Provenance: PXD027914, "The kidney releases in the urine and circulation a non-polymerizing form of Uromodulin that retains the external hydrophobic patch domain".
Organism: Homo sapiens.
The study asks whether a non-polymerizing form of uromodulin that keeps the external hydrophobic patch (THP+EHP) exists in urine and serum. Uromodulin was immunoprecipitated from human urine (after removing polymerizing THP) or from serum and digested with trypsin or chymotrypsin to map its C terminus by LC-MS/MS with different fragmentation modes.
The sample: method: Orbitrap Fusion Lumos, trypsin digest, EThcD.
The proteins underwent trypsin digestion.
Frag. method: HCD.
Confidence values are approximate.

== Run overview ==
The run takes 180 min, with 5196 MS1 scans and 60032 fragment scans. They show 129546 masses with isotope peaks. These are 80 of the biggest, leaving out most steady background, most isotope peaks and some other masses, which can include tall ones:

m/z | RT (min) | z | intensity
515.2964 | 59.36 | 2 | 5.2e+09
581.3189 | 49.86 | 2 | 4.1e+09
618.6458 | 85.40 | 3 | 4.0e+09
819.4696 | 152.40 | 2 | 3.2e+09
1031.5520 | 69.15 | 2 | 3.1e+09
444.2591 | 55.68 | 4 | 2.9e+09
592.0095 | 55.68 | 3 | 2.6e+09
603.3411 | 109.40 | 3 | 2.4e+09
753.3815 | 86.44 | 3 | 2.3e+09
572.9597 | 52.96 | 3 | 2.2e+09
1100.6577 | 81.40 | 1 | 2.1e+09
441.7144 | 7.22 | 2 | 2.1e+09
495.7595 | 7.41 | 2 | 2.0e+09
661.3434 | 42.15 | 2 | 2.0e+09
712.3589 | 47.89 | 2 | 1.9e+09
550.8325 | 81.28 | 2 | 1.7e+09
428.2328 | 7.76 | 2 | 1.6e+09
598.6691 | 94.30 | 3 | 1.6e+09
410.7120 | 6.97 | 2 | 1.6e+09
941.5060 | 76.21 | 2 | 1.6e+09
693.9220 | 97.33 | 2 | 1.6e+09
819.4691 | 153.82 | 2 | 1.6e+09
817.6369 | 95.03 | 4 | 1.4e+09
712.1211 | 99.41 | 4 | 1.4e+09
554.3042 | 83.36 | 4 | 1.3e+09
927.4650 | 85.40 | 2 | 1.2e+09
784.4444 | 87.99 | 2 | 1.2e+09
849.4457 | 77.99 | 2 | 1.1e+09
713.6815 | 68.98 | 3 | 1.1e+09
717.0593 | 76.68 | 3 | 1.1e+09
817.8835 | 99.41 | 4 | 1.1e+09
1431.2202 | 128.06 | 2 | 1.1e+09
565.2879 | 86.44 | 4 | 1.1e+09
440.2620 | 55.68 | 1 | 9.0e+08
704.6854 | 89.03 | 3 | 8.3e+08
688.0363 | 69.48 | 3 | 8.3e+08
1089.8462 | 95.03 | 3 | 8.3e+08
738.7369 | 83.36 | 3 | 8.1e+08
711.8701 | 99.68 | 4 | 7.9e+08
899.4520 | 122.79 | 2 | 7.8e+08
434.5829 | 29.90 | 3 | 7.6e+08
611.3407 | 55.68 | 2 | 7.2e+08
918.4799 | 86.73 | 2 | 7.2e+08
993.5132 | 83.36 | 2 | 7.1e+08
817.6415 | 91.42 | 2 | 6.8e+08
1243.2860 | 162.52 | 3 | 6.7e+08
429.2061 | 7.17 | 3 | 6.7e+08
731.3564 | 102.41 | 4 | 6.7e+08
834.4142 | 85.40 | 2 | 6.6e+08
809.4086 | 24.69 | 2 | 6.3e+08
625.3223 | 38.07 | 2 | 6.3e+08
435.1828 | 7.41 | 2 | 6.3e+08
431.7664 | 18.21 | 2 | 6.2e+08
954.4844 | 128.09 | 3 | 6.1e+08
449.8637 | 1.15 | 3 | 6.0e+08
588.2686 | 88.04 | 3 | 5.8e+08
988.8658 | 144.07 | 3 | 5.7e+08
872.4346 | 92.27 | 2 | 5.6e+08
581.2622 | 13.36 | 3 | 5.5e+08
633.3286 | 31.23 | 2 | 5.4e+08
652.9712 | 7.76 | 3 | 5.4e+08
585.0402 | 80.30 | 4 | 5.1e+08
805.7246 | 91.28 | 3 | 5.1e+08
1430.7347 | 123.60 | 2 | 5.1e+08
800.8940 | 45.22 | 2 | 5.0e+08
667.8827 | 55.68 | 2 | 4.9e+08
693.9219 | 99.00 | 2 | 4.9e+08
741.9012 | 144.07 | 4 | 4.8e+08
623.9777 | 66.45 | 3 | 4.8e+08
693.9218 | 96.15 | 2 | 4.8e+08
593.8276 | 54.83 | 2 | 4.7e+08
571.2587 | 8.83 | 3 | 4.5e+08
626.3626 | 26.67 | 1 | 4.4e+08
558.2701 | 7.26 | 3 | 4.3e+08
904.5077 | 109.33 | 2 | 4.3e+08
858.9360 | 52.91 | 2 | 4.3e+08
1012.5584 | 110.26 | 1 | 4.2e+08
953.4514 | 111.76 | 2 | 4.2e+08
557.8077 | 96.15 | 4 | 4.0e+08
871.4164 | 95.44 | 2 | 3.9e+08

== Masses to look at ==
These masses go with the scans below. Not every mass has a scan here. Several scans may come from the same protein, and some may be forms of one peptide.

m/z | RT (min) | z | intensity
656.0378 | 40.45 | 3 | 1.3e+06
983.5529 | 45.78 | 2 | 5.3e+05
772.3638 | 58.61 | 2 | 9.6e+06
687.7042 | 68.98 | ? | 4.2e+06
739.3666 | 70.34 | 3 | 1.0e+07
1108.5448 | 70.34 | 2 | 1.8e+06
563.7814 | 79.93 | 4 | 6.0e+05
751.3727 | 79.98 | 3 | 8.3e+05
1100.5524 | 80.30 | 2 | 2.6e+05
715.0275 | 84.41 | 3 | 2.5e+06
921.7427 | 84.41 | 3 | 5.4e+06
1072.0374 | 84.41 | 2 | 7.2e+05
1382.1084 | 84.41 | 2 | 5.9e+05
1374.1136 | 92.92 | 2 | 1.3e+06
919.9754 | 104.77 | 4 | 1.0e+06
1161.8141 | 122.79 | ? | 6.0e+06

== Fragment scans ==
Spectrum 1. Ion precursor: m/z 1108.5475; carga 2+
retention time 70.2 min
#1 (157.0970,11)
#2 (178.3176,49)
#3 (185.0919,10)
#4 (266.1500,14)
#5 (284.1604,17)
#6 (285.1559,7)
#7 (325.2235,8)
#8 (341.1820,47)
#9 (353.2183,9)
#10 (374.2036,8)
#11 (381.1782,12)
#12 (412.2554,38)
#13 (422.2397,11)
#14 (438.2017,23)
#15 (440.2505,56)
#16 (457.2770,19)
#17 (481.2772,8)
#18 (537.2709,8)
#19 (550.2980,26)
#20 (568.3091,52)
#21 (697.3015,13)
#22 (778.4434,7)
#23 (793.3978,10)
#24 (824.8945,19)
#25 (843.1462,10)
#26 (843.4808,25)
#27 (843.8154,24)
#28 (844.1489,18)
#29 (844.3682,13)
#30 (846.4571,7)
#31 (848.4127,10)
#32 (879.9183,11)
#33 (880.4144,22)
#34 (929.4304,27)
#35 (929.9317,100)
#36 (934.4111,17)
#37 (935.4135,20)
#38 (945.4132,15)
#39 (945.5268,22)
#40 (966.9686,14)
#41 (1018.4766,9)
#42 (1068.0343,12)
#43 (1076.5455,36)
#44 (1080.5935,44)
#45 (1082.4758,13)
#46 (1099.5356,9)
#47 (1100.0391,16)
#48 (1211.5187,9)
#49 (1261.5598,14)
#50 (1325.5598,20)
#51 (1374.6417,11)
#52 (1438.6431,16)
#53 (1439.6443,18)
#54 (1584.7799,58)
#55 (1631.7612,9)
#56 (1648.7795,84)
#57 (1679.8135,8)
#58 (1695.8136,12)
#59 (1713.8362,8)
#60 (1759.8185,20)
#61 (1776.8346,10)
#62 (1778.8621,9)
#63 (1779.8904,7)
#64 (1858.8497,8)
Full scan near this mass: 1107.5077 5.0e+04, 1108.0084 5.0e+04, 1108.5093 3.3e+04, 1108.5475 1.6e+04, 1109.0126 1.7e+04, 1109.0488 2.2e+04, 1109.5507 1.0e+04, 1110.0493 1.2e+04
Assignments: y14 (1648.7795), y14-CH4SO (1584.7799), b5 (440.2505), b6 (568.3091), b4 (341.1820), a5 (412.2554), prec-CH4SO^2 (1076.5455), b6-H2O (550.2980), y4 (438.2017), y15-NH3^2 (880.4144), y15-NH3 (1759.8185), y11 (1325.5598), y14^2 (824.8945), y12+i (1439.6443), b3 (284.1604), y12 (1438.6431), prec-NH3^2 (1100.0391), y8 (945.4132), b3-H2O (266.1500), y11-CH4SO (1261.5598), y17^2 (966.9686), y6 (697.3015), y9 (1082.4758), y7 (844.3682), y3 (381.1782), y15-H2O^2 (879.9183), a2 (157.0970), y12-CH4SO (1374.6417), b5-H2O (422.2397), y15 (1776.8346), b2 (185.0919), PVGV internal (353.2183), y9-CH4SO (1018.4766), y10 (1211.5187), y14-NH3 (1631.7612), prec-H2O^2 (1099.5356), PVGVQ internal (481.2772), y4-CH4SO (374.2036), y5 (537.2709), b15 (1679.8135), GVQ internal (285.1559), b8 (778.4434)
Call: SPVGVQPILNEHTFC(+57.02)VGM(+15.99)SK [99%]
From: Haptoglobin-related protein (HPR, P00739)

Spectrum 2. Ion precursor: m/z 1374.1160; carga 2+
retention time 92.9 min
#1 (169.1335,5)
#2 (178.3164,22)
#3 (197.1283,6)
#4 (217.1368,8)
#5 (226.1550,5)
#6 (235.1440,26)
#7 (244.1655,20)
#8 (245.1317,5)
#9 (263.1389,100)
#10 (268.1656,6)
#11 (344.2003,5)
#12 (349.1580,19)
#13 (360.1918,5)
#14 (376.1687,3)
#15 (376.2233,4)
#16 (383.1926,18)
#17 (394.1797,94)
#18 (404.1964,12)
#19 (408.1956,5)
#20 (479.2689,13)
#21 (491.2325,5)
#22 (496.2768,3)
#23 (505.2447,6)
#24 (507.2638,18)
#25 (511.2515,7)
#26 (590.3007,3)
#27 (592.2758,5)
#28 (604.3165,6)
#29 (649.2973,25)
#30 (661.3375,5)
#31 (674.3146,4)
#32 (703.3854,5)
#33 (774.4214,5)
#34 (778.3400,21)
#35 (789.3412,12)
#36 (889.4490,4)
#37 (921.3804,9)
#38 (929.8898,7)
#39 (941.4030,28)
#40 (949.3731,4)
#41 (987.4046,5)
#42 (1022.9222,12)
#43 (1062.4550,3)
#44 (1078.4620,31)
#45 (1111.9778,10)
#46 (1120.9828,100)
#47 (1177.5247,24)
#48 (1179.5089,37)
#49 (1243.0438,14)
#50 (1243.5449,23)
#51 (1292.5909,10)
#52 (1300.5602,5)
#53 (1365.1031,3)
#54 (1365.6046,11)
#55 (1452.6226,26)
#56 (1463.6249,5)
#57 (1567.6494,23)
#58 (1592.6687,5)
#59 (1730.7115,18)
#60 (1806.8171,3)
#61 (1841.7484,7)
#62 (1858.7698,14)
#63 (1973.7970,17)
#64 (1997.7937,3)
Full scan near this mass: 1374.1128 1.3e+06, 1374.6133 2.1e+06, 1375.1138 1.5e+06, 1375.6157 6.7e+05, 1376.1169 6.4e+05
Assignments: b2 (263.1389), y19^2 (1120.9828), b3 (394.1797), y10 (1179.5089), y9 (1078.4620), y8 (941.4030), a2 (235.1440), y12 (1452.6226), y6 (649.2973), y20^2 (1177.5247), y21^2+i (1243.5449), y13 (1567.6494), y7 (778.3400), y2 (244.1655), y14 (1730.7115), b4 (507.2638), PVAD internal (383.1926), y16 (1973.7970), y15 (1858.7698), y21^2 (1243.0438), a4 (479.2689), y3 (404.1964), y17^2 (1022.9222), prec-NH3^2 (1365.6046), y11 (1292.5909), y19-H2O^2 (1111.9778), y15-NH3^2 (921.3804), PVADQ internal (511.2515), y15^2 (929.8898), y15-NH3 (1841.7484), y4 (505.2447), b5 (604.3165), PV internal (197.1283), PVA internal (268.1656), y5 (592.2758), b2-H2O (245.1317), PV-CO internal (169.1335), y16^2 (987.4046), b6 (703.3854), b7 (774.4214), VML internal (344.2003), y2-H2O (226.1550), PVADQY internal (674.3146), b8 (889.4490), prec-H2O^2 (1365.1031), b3-H2O (376.1687), b15 (1806.8171)
Call: YVMLPVADQYDC(+57.02)ITHYEGSTC(+57.02)PK [99%]
From: Haptoglobin-related protein (HPR, P00739)

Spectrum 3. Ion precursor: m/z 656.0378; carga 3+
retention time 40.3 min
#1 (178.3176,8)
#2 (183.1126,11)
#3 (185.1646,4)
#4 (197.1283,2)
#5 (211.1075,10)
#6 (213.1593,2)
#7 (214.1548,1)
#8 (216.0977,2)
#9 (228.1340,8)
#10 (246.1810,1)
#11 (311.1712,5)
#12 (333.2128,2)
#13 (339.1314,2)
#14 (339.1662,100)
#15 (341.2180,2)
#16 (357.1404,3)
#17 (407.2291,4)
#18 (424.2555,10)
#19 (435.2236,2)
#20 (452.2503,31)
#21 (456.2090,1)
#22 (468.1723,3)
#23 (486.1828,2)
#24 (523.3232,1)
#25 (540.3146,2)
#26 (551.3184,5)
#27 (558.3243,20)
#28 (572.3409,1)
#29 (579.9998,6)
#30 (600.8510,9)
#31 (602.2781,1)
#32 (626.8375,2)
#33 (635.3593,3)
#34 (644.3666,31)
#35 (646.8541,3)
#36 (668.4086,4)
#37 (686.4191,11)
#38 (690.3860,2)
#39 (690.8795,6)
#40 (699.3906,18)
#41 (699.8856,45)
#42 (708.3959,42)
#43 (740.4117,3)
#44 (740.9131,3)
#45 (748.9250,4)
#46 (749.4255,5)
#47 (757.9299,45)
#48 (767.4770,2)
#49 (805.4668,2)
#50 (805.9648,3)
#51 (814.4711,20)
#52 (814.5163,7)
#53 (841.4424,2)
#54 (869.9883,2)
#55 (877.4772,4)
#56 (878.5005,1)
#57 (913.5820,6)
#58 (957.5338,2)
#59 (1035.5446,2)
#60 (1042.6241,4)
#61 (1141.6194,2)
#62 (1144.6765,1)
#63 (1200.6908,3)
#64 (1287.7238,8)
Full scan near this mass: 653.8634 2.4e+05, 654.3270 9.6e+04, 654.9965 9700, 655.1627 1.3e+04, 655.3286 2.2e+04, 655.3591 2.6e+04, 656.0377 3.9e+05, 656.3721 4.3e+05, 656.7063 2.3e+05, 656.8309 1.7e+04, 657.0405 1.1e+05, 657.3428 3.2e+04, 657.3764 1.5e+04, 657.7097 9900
Assignments: b3-NH3 (339.1662), b4-NH3 (452.2503), y14^2 (699.3906), b2-NH3 (211.1075), VVQP internal (424.2555), b2 (228.1340), y17^3 (579.9998), y14-NH3^2 (690.8795), b5-NH3 (551.3184), y15^2+i (749.4255), y15^2 (748.9250), y16^2+i (805.9648), y15-NH3^2+i (740.9131), y15-NH3^2 (740.4117), y13^2 (635.3593), y14-H2O^2 (690.3860), y16^2 (805.4668)
Call: QVQLVQSGGGVVQPGRSLR isolated at M+1 [60%]; or QVQ(+0.98)LVQSGGGVVQPGRSLR [15%]
From: Immunoglobulin gamma-1 heavy chain (P0DOX5), if the peptide is right

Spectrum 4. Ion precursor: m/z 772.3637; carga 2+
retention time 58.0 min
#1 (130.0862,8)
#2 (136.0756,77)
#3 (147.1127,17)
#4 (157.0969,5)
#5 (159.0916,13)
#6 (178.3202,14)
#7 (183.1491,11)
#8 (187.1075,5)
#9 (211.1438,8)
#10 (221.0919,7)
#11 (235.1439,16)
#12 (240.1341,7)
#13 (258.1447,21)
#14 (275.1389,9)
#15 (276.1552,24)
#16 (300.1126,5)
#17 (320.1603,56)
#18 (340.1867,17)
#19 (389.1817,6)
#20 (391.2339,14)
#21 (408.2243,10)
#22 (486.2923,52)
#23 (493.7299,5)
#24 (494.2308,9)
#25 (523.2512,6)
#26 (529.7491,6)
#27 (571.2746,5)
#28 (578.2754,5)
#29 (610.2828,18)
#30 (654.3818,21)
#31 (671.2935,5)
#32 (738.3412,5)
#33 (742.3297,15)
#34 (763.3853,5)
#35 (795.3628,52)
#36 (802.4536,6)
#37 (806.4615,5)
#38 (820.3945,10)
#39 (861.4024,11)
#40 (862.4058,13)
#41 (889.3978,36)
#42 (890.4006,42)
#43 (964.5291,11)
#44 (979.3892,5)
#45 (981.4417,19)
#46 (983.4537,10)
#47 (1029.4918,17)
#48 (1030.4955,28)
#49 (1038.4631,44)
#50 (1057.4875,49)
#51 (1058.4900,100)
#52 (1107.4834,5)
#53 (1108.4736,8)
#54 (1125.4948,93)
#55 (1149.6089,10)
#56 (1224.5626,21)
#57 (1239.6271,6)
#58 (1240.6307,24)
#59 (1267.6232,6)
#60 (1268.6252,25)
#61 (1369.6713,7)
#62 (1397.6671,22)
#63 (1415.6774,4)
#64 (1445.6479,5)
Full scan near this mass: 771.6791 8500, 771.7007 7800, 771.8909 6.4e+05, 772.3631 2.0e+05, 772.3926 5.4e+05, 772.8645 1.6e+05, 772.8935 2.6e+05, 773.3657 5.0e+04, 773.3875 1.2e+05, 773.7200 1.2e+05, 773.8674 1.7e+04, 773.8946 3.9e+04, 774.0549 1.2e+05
Assignments: y10 (1125.4948), imm Y (136.0756), b3 (320.1603), y7 (795.3628), y9 (1038.4631), y11 (1224.5626), y8 (981.4417), y5 (610.2828), y1 (147.1127), imm W (159.0916), y3 (408.2243), y10-NH3 (1108.4736), y1-NH3 (130.0862), y7-H2O^2 (389.1817), y4 (523.2512), y6 (738.3412), y10-H2O (1107.4834), b2 (157.0969)
Call: VGYVSGWGQSDNFK [99%]
From: Haptoglobin-related protein (HPR, P00739)

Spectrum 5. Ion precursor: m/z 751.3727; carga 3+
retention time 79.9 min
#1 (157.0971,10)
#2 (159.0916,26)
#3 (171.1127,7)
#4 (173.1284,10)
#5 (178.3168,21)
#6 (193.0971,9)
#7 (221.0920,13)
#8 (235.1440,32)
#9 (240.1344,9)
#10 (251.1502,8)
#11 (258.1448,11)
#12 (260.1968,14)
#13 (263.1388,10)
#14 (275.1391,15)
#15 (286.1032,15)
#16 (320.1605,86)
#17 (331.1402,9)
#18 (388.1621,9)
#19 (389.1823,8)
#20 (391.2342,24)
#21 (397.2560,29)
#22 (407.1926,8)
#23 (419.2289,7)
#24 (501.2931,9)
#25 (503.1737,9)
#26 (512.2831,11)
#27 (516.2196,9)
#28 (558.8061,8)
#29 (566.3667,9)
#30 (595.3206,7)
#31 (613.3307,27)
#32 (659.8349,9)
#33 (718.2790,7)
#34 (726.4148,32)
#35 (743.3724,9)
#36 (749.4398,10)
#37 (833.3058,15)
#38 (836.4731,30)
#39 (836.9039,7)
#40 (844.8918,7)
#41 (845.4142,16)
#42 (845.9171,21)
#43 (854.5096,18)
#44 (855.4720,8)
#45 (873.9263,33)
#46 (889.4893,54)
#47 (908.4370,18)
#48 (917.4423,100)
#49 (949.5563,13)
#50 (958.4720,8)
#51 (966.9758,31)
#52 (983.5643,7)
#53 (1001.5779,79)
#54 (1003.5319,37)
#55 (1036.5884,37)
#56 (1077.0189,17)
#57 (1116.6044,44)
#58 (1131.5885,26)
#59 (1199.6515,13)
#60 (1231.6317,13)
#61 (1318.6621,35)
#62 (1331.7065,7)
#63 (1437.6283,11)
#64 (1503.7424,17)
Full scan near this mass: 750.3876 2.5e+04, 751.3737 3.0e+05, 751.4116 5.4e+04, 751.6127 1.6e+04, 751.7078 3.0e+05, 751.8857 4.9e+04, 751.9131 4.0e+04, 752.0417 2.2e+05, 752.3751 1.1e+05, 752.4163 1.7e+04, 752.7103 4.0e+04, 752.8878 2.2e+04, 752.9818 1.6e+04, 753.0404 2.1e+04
Against scan 4, the neutral mass is about 708.38 Da heavier. Shared peaks include scan 4's b2 and b3. Shifted by that mass: that scan's y3 to 1116.6044 (y9 here), y4 to 1231.6317 (y10 here), y5 to 1318.6621 (y11 here), y7 to 1503.7424 (y13 here).
Assignments: y16^2 (917.4423), b3 (320.1605), y8 (1001.5779), y9 (1116.6044), y11 (1318.6621), y15^2 (873.9263), YV-CO internal (235.1440), y6 (726.4148), y17^2 (966.9758), y3 (397.2560), y5 (613.3307), imm W (159.0916), a4 (391.2342), y14^2+i (845.9171), y7 (854.5096), y16-H2O^2 (908.4370), y13 (1503.7424), y19^2 (1077.0189), y14^2 (845.4142), y2 (260.1968), y10 (1231.6317), GY internal (221.0920), y4 (512.2831), b2 (157.0971), YV internal (263.1388), y8^2 (501.2931), y13-H2O^2 (743.3724), y11^2 (659.8349), SGW internal (331.1402), GY-CO internal (193.0971), SGWG internal (388.1621), GYVS internal (407.1926), HL internal (251.1502), y9^2 (558.8061), y17-NH3^2 (958.4720), y8-H2O (983.5643), y5-H2O (595.3206), b4 (419.2289), y14-NH3^2 (836.9039)
Call: VGYVSGWGQSDN(+0.98)FKLTDHLK [99%]
From: Haptoglobin-related protein (HPR, P00739)

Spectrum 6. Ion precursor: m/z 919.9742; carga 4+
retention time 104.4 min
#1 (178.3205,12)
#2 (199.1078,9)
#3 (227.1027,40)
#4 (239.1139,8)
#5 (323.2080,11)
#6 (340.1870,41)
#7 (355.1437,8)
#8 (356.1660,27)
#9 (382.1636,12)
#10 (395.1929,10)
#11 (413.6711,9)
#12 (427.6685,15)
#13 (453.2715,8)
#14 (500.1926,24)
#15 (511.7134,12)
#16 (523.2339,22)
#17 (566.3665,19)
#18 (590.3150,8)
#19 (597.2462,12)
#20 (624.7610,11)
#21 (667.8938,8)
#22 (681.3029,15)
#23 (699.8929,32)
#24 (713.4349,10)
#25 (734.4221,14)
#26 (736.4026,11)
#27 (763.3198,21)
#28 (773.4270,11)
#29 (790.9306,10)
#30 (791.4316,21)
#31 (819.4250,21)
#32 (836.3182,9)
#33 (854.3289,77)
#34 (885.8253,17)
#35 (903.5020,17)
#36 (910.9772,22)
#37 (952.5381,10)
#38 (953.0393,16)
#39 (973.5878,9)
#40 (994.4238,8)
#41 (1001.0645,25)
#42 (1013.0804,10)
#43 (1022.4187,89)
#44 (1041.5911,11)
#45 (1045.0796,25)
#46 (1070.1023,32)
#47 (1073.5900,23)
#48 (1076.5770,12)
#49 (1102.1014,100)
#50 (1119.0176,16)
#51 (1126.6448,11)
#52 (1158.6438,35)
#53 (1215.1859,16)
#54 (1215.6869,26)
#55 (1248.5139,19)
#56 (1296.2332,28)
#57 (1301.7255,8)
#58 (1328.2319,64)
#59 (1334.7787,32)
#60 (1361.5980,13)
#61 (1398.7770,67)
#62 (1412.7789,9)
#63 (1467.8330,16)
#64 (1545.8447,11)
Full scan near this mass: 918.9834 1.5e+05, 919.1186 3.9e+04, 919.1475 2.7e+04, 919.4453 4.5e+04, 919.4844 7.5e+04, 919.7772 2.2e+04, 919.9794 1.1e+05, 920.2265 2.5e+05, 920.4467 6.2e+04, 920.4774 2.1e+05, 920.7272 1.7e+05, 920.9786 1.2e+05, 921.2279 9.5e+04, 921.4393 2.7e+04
Assignments: y20^2 (1102.1014), b9 (1022.4187), b7 (854.3289), y12 (1398.7770), y24^2 (1328.2319), PEL internal (340.1870), PE internal (227.1027), y21^2 (1158.6438), y12^2 (699.8929), y20-CH4SO^2 (1070.1023), y12-CH4SO (1334.7787), y24-CH4SO^2 (1296.2332), y22^2+i (1215.6869), y18^2 (1045.0796), b4 (500.1926), y19^2 (1073.5900), PPC(+57.02)PA internal (523.2339), b11 (1248.5139), y24^3 (885.8253), y15^2 (903.5020), y16^2 (953.0393), y22^2 (1215.1859), b7^2 (427.6685), b12^2 (681.3029), b12 (1361.5980), y9 (1076.5770), b5 (597.2462), b9^2 (511.7134), PPK internal (323.2080), y21-CH4SO^2 (1126.6448), y6 (736.4026), y19-CH4SO^2 (1041.5911), y13 (1545.8447), y13^2 (773.4270), b11^2 (624.7610), y18-CH4SO^2 (1013.0804), PAPE internal (395.1929), b7-H2O (836.3182), PE-CO internal (199.1078), a9 (994.4238), y12-CH4SO^2 (667.8938), b2 (239.1139), y11 (1301.7255), C(+57.02)PP internal (355.1437), PELL internal (453.2715)
Call: THTC(+57.02)PPC(+57.02)PAPELLGGPSVFLFPPKPKDTLM(+15.99)ISR [99%]
From: Immunoglobulin gamma-1 heavy chain (P0DOX5) (or a close relative)

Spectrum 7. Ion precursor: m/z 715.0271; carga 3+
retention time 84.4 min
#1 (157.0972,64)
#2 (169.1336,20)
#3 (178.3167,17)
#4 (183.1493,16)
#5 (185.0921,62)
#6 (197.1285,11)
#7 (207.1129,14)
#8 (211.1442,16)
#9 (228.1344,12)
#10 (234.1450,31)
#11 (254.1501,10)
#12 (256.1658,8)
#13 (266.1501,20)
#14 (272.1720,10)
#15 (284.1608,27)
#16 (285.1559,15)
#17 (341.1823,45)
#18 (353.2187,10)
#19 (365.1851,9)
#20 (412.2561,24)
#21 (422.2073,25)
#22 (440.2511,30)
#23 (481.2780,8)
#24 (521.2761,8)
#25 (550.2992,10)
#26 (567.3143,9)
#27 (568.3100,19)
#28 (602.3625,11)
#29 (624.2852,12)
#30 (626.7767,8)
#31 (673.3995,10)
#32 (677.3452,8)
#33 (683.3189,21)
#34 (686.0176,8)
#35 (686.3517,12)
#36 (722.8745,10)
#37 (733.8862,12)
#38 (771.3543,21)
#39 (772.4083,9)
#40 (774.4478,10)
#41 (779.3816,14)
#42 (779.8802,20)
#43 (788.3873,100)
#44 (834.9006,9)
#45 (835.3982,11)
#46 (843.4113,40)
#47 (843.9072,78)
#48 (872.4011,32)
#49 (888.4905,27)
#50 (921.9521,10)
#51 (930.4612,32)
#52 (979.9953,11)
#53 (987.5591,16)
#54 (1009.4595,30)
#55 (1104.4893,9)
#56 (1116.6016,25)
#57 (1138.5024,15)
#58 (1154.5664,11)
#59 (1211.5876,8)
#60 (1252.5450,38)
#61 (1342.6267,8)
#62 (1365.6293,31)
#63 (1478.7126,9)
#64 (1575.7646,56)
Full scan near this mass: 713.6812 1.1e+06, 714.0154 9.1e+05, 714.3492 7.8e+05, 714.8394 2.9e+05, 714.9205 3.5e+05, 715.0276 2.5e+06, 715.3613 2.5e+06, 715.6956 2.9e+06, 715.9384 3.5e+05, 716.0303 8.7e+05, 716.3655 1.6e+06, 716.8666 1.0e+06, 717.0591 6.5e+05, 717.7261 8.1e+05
Compared with scan 1, this peptide measures about 73.02 Da lighter. The peaks in common include that scan's b2, b3, b4, b5 and b6. Shifted by that mass: that scan's y4 to 365.1851 (y3 here), y6 to 624.2852, y7 to 771.3543, y8 to 872.4011, y9 to 1009.4595.
Assignments: y14^2 (788.3873), y15-NH3^2 (843.9072), a2 (157.0972), b2 (185.0921), y14 (1575.7646), b4 (341.1823), y15-H2O^2 (843.4113), y11 (1252.5450), y8 (872.4011), y17^2 (930.4612), y12 (1365.6293), y2 (234.1450), b5 (440.2511), y9 (1009.4595), b3 (284.1608), b11-H2O (1116.6016), y4 (422.2073), a5 (412.2561), y12^2 (683.3189), y7 (771.3543), b3-H2O (266.1501), y14-NH3^2 (779.8802), PV-CO internal (169.1336), b6 (568.3100), PI internal (211.1442), b10-H2O (987.5591), PI-CO internal (183.1493), y10 (1138.5024), GVQ internal (285.1559), y14-H2O^2 (779.3816), y6 (624.2852), VQ internal (228.1344), y19^3+i (686.3517), PV internal (197.1285), y18^2 (979.9953), PVGV internal (353.2187), y17-NH3^2 (921.9521), PVG internal (254.1501), b6-H2O (550.2992), y13 (1478.7126), y3 (365.1851), PILNE internal (567.3143), y11^2 (626.7767), y5 (521.2761), a3 (256.1658), y19^3 (686.0176), PVGVQ internal (481.2780)
Call: SPVGVQPILNEHTFCVGMSK [99%]
From: Haptoglobin-related protein (HPR, P00739)

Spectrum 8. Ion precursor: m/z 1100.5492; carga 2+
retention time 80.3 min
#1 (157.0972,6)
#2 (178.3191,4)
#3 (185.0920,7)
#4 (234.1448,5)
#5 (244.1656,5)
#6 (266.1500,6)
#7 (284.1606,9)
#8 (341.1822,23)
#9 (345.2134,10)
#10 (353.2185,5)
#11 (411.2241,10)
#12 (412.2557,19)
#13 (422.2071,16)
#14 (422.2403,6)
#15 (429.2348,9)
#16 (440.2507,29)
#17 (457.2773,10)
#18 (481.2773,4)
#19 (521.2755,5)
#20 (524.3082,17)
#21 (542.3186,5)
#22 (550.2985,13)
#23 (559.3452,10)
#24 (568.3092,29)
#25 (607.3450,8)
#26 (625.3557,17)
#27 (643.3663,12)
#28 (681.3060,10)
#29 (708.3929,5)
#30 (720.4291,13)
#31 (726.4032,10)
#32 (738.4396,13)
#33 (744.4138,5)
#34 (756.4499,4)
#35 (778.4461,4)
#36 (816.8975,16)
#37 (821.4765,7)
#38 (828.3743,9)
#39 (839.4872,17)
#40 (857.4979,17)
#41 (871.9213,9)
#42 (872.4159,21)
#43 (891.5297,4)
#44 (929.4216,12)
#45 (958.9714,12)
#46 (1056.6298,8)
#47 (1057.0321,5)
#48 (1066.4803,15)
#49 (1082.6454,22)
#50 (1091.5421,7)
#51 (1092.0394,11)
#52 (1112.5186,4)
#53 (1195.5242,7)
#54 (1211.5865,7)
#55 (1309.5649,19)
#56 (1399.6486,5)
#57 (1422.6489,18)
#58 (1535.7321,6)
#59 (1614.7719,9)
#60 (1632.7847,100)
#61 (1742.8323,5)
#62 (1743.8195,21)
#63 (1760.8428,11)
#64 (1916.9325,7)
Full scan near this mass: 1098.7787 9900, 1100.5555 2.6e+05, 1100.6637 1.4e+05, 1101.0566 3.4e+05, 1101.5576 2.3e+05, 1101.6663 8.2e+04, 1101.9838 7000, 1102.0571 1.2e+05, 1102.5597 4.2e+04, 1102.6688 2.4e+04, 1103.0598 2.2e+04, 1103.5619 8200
Compared with scan 7, the neutral mass is about 57.02 Da heavier. Shared peaks include that scan's b2, b3, b4, b5, b6, y2, y4 and y5. Moved by the same mass: scan 7's y6 to 681.3060, y7 to 828.3743, y8 to 929.4216, y9 to 1066.4803, y10 to 1195.5242.
Assignments: y14 (1632.7847), b6 (568.3092), b5 (440.2507), b4 (341.1822), y15-NH3^2 (872.4159), y15-NH3 (1743.8195), a5 (412.2557), y11 (1309.5649), y12 (1422.6489), y14^2 (816.8975), y4 (422.2071), y9 (1066.4803), b6-H2O (550.2985), y8 (929.4216), y17^2 (958.9714), prec-NH3^2 (1092.0394), y15 (1760.8428), y6 (681.3060), y7 (828.3743), y15-H2O^2 (871.9213), b3 (284.1606), y14-H2O (1614.7719), y10 (1195.5242), prec-H2O^2 (1091.5421), y17 (1916.9325), b2 (185.0920), a2 (157.0972), b3-H2O (266.1500), y13 (1535.7321), b5-H2O (422.2403), y5 (521.2755), y15-H2O (1742.8323), y2 (234.1448), y19^2 (1057.0321), PVGV internal (353.2185), b8 (778.4461), PVGVQ internal (481.2773), b9 (891.5297)
Call: SPVGVQPILNEHTFC(+57.02)VGMSK [99%]
From: Haptoglobin-related protein (HPR, P00739)

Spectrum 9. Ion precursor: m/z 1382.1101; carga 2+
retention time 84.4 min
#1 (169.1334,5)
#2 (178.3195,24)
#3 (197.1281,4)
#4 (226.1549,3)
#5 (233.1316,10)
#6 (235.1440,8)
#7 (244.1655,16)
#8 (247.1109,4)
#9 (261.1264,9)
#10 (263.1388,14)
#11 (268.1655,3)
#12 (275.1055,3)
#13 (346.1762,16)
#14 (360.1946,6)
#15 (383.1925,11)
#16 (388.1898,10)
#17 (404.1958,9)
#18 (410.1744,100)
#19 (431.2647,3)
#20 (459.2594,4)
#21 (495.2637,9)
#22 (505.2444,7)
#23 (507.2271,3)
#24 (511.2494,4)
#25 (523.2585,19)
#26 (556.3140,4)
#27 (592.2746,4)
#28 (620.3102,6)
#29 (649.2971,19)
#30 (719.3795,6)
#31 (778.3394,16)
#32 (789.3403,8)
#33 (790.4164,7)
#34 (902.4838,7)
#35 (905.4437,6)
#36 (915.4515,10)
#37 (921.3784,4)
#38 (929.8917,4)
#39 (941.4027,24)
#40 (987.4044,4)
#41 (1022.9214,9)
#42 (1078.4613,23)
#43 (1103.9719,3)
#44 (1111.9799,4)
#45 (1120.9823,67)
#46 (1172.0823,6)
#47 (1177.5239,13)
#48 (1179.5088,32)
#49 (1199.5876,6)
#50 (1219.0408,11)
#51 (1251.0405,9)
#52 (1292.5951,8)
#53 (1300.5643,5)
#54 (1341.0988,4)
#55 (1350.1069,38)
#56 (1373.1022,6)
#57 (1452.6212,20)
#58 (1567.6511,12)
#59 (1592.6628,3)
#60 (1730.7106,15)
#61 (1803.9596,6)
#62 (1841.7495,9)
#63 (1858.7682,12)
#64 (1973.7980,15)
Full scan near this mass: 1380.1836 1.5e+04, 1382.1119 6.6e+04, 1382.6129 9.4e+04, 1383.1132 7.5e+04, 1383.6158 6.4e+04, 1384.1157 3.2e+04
Relative to scan 2, this peptide measures about 15.99 Da heavier. Recurring here: scan 2's y14, y15, y15^2, y16, y16^2, y17^2, y19^2 and y20^2. Shifted by that mass: scan 2's b3 to 410.1744, b4 to 523.2585, b5 to 620.3102, b6 to 719.3795, b7 to 790.4164.
Assignments: b3 (410.1744), y19^2 (1120.9823), prec-CH4SO^2 (1350.1069), y10 (1179.5088), y8 (941.4027), y9 (1078.4613), y12 (1452.6212), y6 (649.2971), b4 (523.2585), y7 (778.3394), y2 (244.1655), b3-CH4SO (346.1762), y14 (1730.7106), y16 (1973.7980), b2 (263.1388), y20^2 (1177.5239), y15 (1858.7682), y13 (1567.6511), y21-CH4SO^2 (1219.0408), PVAD internal (383.1925), M(+15.99)L-CO internal (233.1316), y15-NH3 (1841.7495), y3 (404.1958), a4 (495.2637), y17^2 (1022.9214), y21^2 (1251.0405), M(+15.99)L internal (261.1264), y11 (1292.5951), a2 (235.1440), b7 (790.4164), y4 (505.2444), VM(+15.99)L internal (360.1946), b5 (620.3102), prec-H2O^2 (1373.1022), b6 (719.3795), b8 (905.4437), PV-CO internal (169.1334), y22^2 (1300.5643), y19-H2O^2 (1111.9799), y15-NH3^2 (921.3784), y16^2 (987.4044), y5 (592.2746), PVADQ internal (511.2494), b4-CH4SO (459.2594), b5-CH4SO (556.3140), y15^2 (929.8917), PV internal (197.1281), VM(+15.99) internal (247.1109), PVA internal (268.1655), y2-H2O (226.1549)
Call: YVM(+15.99)LPVADQYDC(+57.02)ITHYEGSTC(+57.02)PK [99%]
From: Haptoglobin-related protein (HPR, P00739)

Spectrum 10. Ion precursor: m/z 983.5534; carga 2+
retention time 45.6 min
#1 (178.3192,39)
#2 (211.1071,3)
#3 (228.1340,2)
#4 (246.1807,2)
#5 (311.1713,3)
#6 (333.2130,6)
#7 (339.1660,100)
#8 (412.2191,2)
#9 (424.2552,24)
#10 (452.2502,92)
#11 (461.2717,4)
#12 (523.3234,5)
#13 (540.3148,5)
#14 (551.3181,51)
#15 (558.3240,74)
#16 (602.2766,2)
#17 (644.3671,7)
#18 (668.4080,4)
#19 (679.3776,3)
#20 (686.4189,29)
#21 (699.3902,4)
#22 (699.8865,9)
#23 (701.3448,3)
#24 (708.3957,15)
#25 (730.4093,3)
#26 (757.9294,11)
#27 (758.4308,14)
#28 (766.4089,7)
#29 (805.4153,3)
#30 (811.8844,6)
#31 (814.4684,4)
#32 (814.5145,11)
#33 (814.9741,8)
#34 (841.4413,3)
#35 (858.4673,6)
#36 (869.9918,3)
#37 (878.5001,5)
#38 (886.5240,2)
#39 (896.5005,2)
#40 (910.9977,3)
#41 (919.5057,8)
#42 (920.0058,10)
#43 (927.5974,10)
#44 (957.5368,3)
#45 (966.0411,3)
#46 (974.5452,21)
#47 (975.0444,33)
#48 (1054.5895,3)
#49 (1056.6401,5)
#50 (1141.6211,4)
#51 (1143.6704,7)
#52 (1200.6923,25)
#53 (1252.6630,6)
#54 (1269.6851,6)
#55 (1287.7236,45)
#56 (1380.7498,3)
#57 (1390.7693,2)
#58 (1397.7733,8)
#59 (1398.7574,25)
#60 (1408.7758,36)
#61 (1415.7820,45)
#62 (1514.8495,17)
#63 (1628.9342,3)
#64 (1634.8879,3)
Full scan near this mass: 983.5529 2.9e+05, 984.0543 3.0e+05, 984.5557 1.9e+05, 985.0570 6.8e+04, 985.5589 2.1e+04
Assignments: b3-NH3 (339.1660), b4-NH3 (452.2502), b5-NH3 (551.3181), prec-NH3^2+i (975.0444), VVQP internal (424.2552), prec-NH3^2 (974.5452), y14^2+i (699.8865), y14 (1397.7733), b7-NH3 (766.4089), y13 (1269.6851), y13-NH3 (1252.6630), y14^2 (699.3902), b6-NH3 (679.3776), b2-NH3 (211.1071), y14-NH3 (1380.7498), b2 (228.1340)
Call: QVQLVQSGGGVVQPGRSLR isolated at M+1 [30%]; or QVQLVQ(+0.98)SGGGVVQPGRSLR [20%]; or QVQ(+0.98)LVQSGGGVVQPGRSLR [10%]
From: Immunoglobulin gamma-1 heavy chain (P0DOX5), if the peptide is right

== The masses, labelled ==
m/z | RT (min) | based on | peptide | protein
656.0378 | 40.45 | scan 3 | QVQLVQSGGGVVQPGRSLR isolated at M+1 (uncertain) | Immunoglobulin gamma-1 heavy chain (P0DOX5), if the peptide is right
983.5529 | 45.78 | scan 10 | QVQLVQSGGGVVQPGRSLR isolated at M+1 (only a guess) | Immunoglobulin gamma-1 heavy chain (P0DOX5), if the peptide is right
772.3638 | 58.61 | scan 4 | VGYVSGWGQSDNFK | HPR
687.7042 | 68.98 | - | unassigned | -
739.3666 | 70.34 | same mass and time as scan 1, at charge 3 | SPVGVQPILNEHTFC(+57.02)VGM(+15.99)SK | HPR
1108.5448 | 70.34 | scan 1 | SPVGVQPILNEHTFC(+57.02)VGM(+15.99)SK | HPR
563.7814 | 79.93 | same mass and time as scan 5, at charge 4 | VGYVSGWGQSDN(+0.98)FKLTDHLK | HPR
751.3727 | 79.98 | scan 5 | VGYVSGWGQSDN(+0.98)FKLTDHLK | HPR
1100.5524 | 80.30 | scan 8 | SPVGVQPILNEHTFC(+57.02)VGMSK | HPR
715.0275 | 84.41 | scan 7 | SPVGVQPILNEHTFCVGMSK | HPR
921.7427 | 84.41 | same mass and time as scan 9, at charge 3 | YVM(+15.99)LPVADQYDC(+57.02)ITHYEGSTC(+57.02)PK | HPR
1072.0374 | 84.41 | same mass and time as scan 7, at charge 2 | SPVGVQPILNEHTFCVGMSK | HPR
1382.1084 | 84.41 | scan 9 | YVM(+15.99)LPVADQYDC(+57.02)ITHYEGSTC(+57.02)PK | HPR
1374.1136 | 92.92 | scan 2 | YVMLPVADQYDC(+57.02)ITHYEGSTC(+57.02)PK | HPR
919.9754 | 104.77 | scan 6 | THTC(+57.02)PPC(+57.02)PAPELLGGPSVFLFPPKPKDTLM(+15.99)ISR | Immunoglobulin gamma-1 heavy chain (P0DOX5) (or a close relative)
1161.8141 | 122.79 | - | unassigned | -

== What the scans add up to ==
- Scans 1, 2, 4, 5, 7, 8 and 9: 4 peptides of Haptoglobin-related protein (HPR, P00739). These scans cover residues 220-262 and 268-287 of its 348 residues.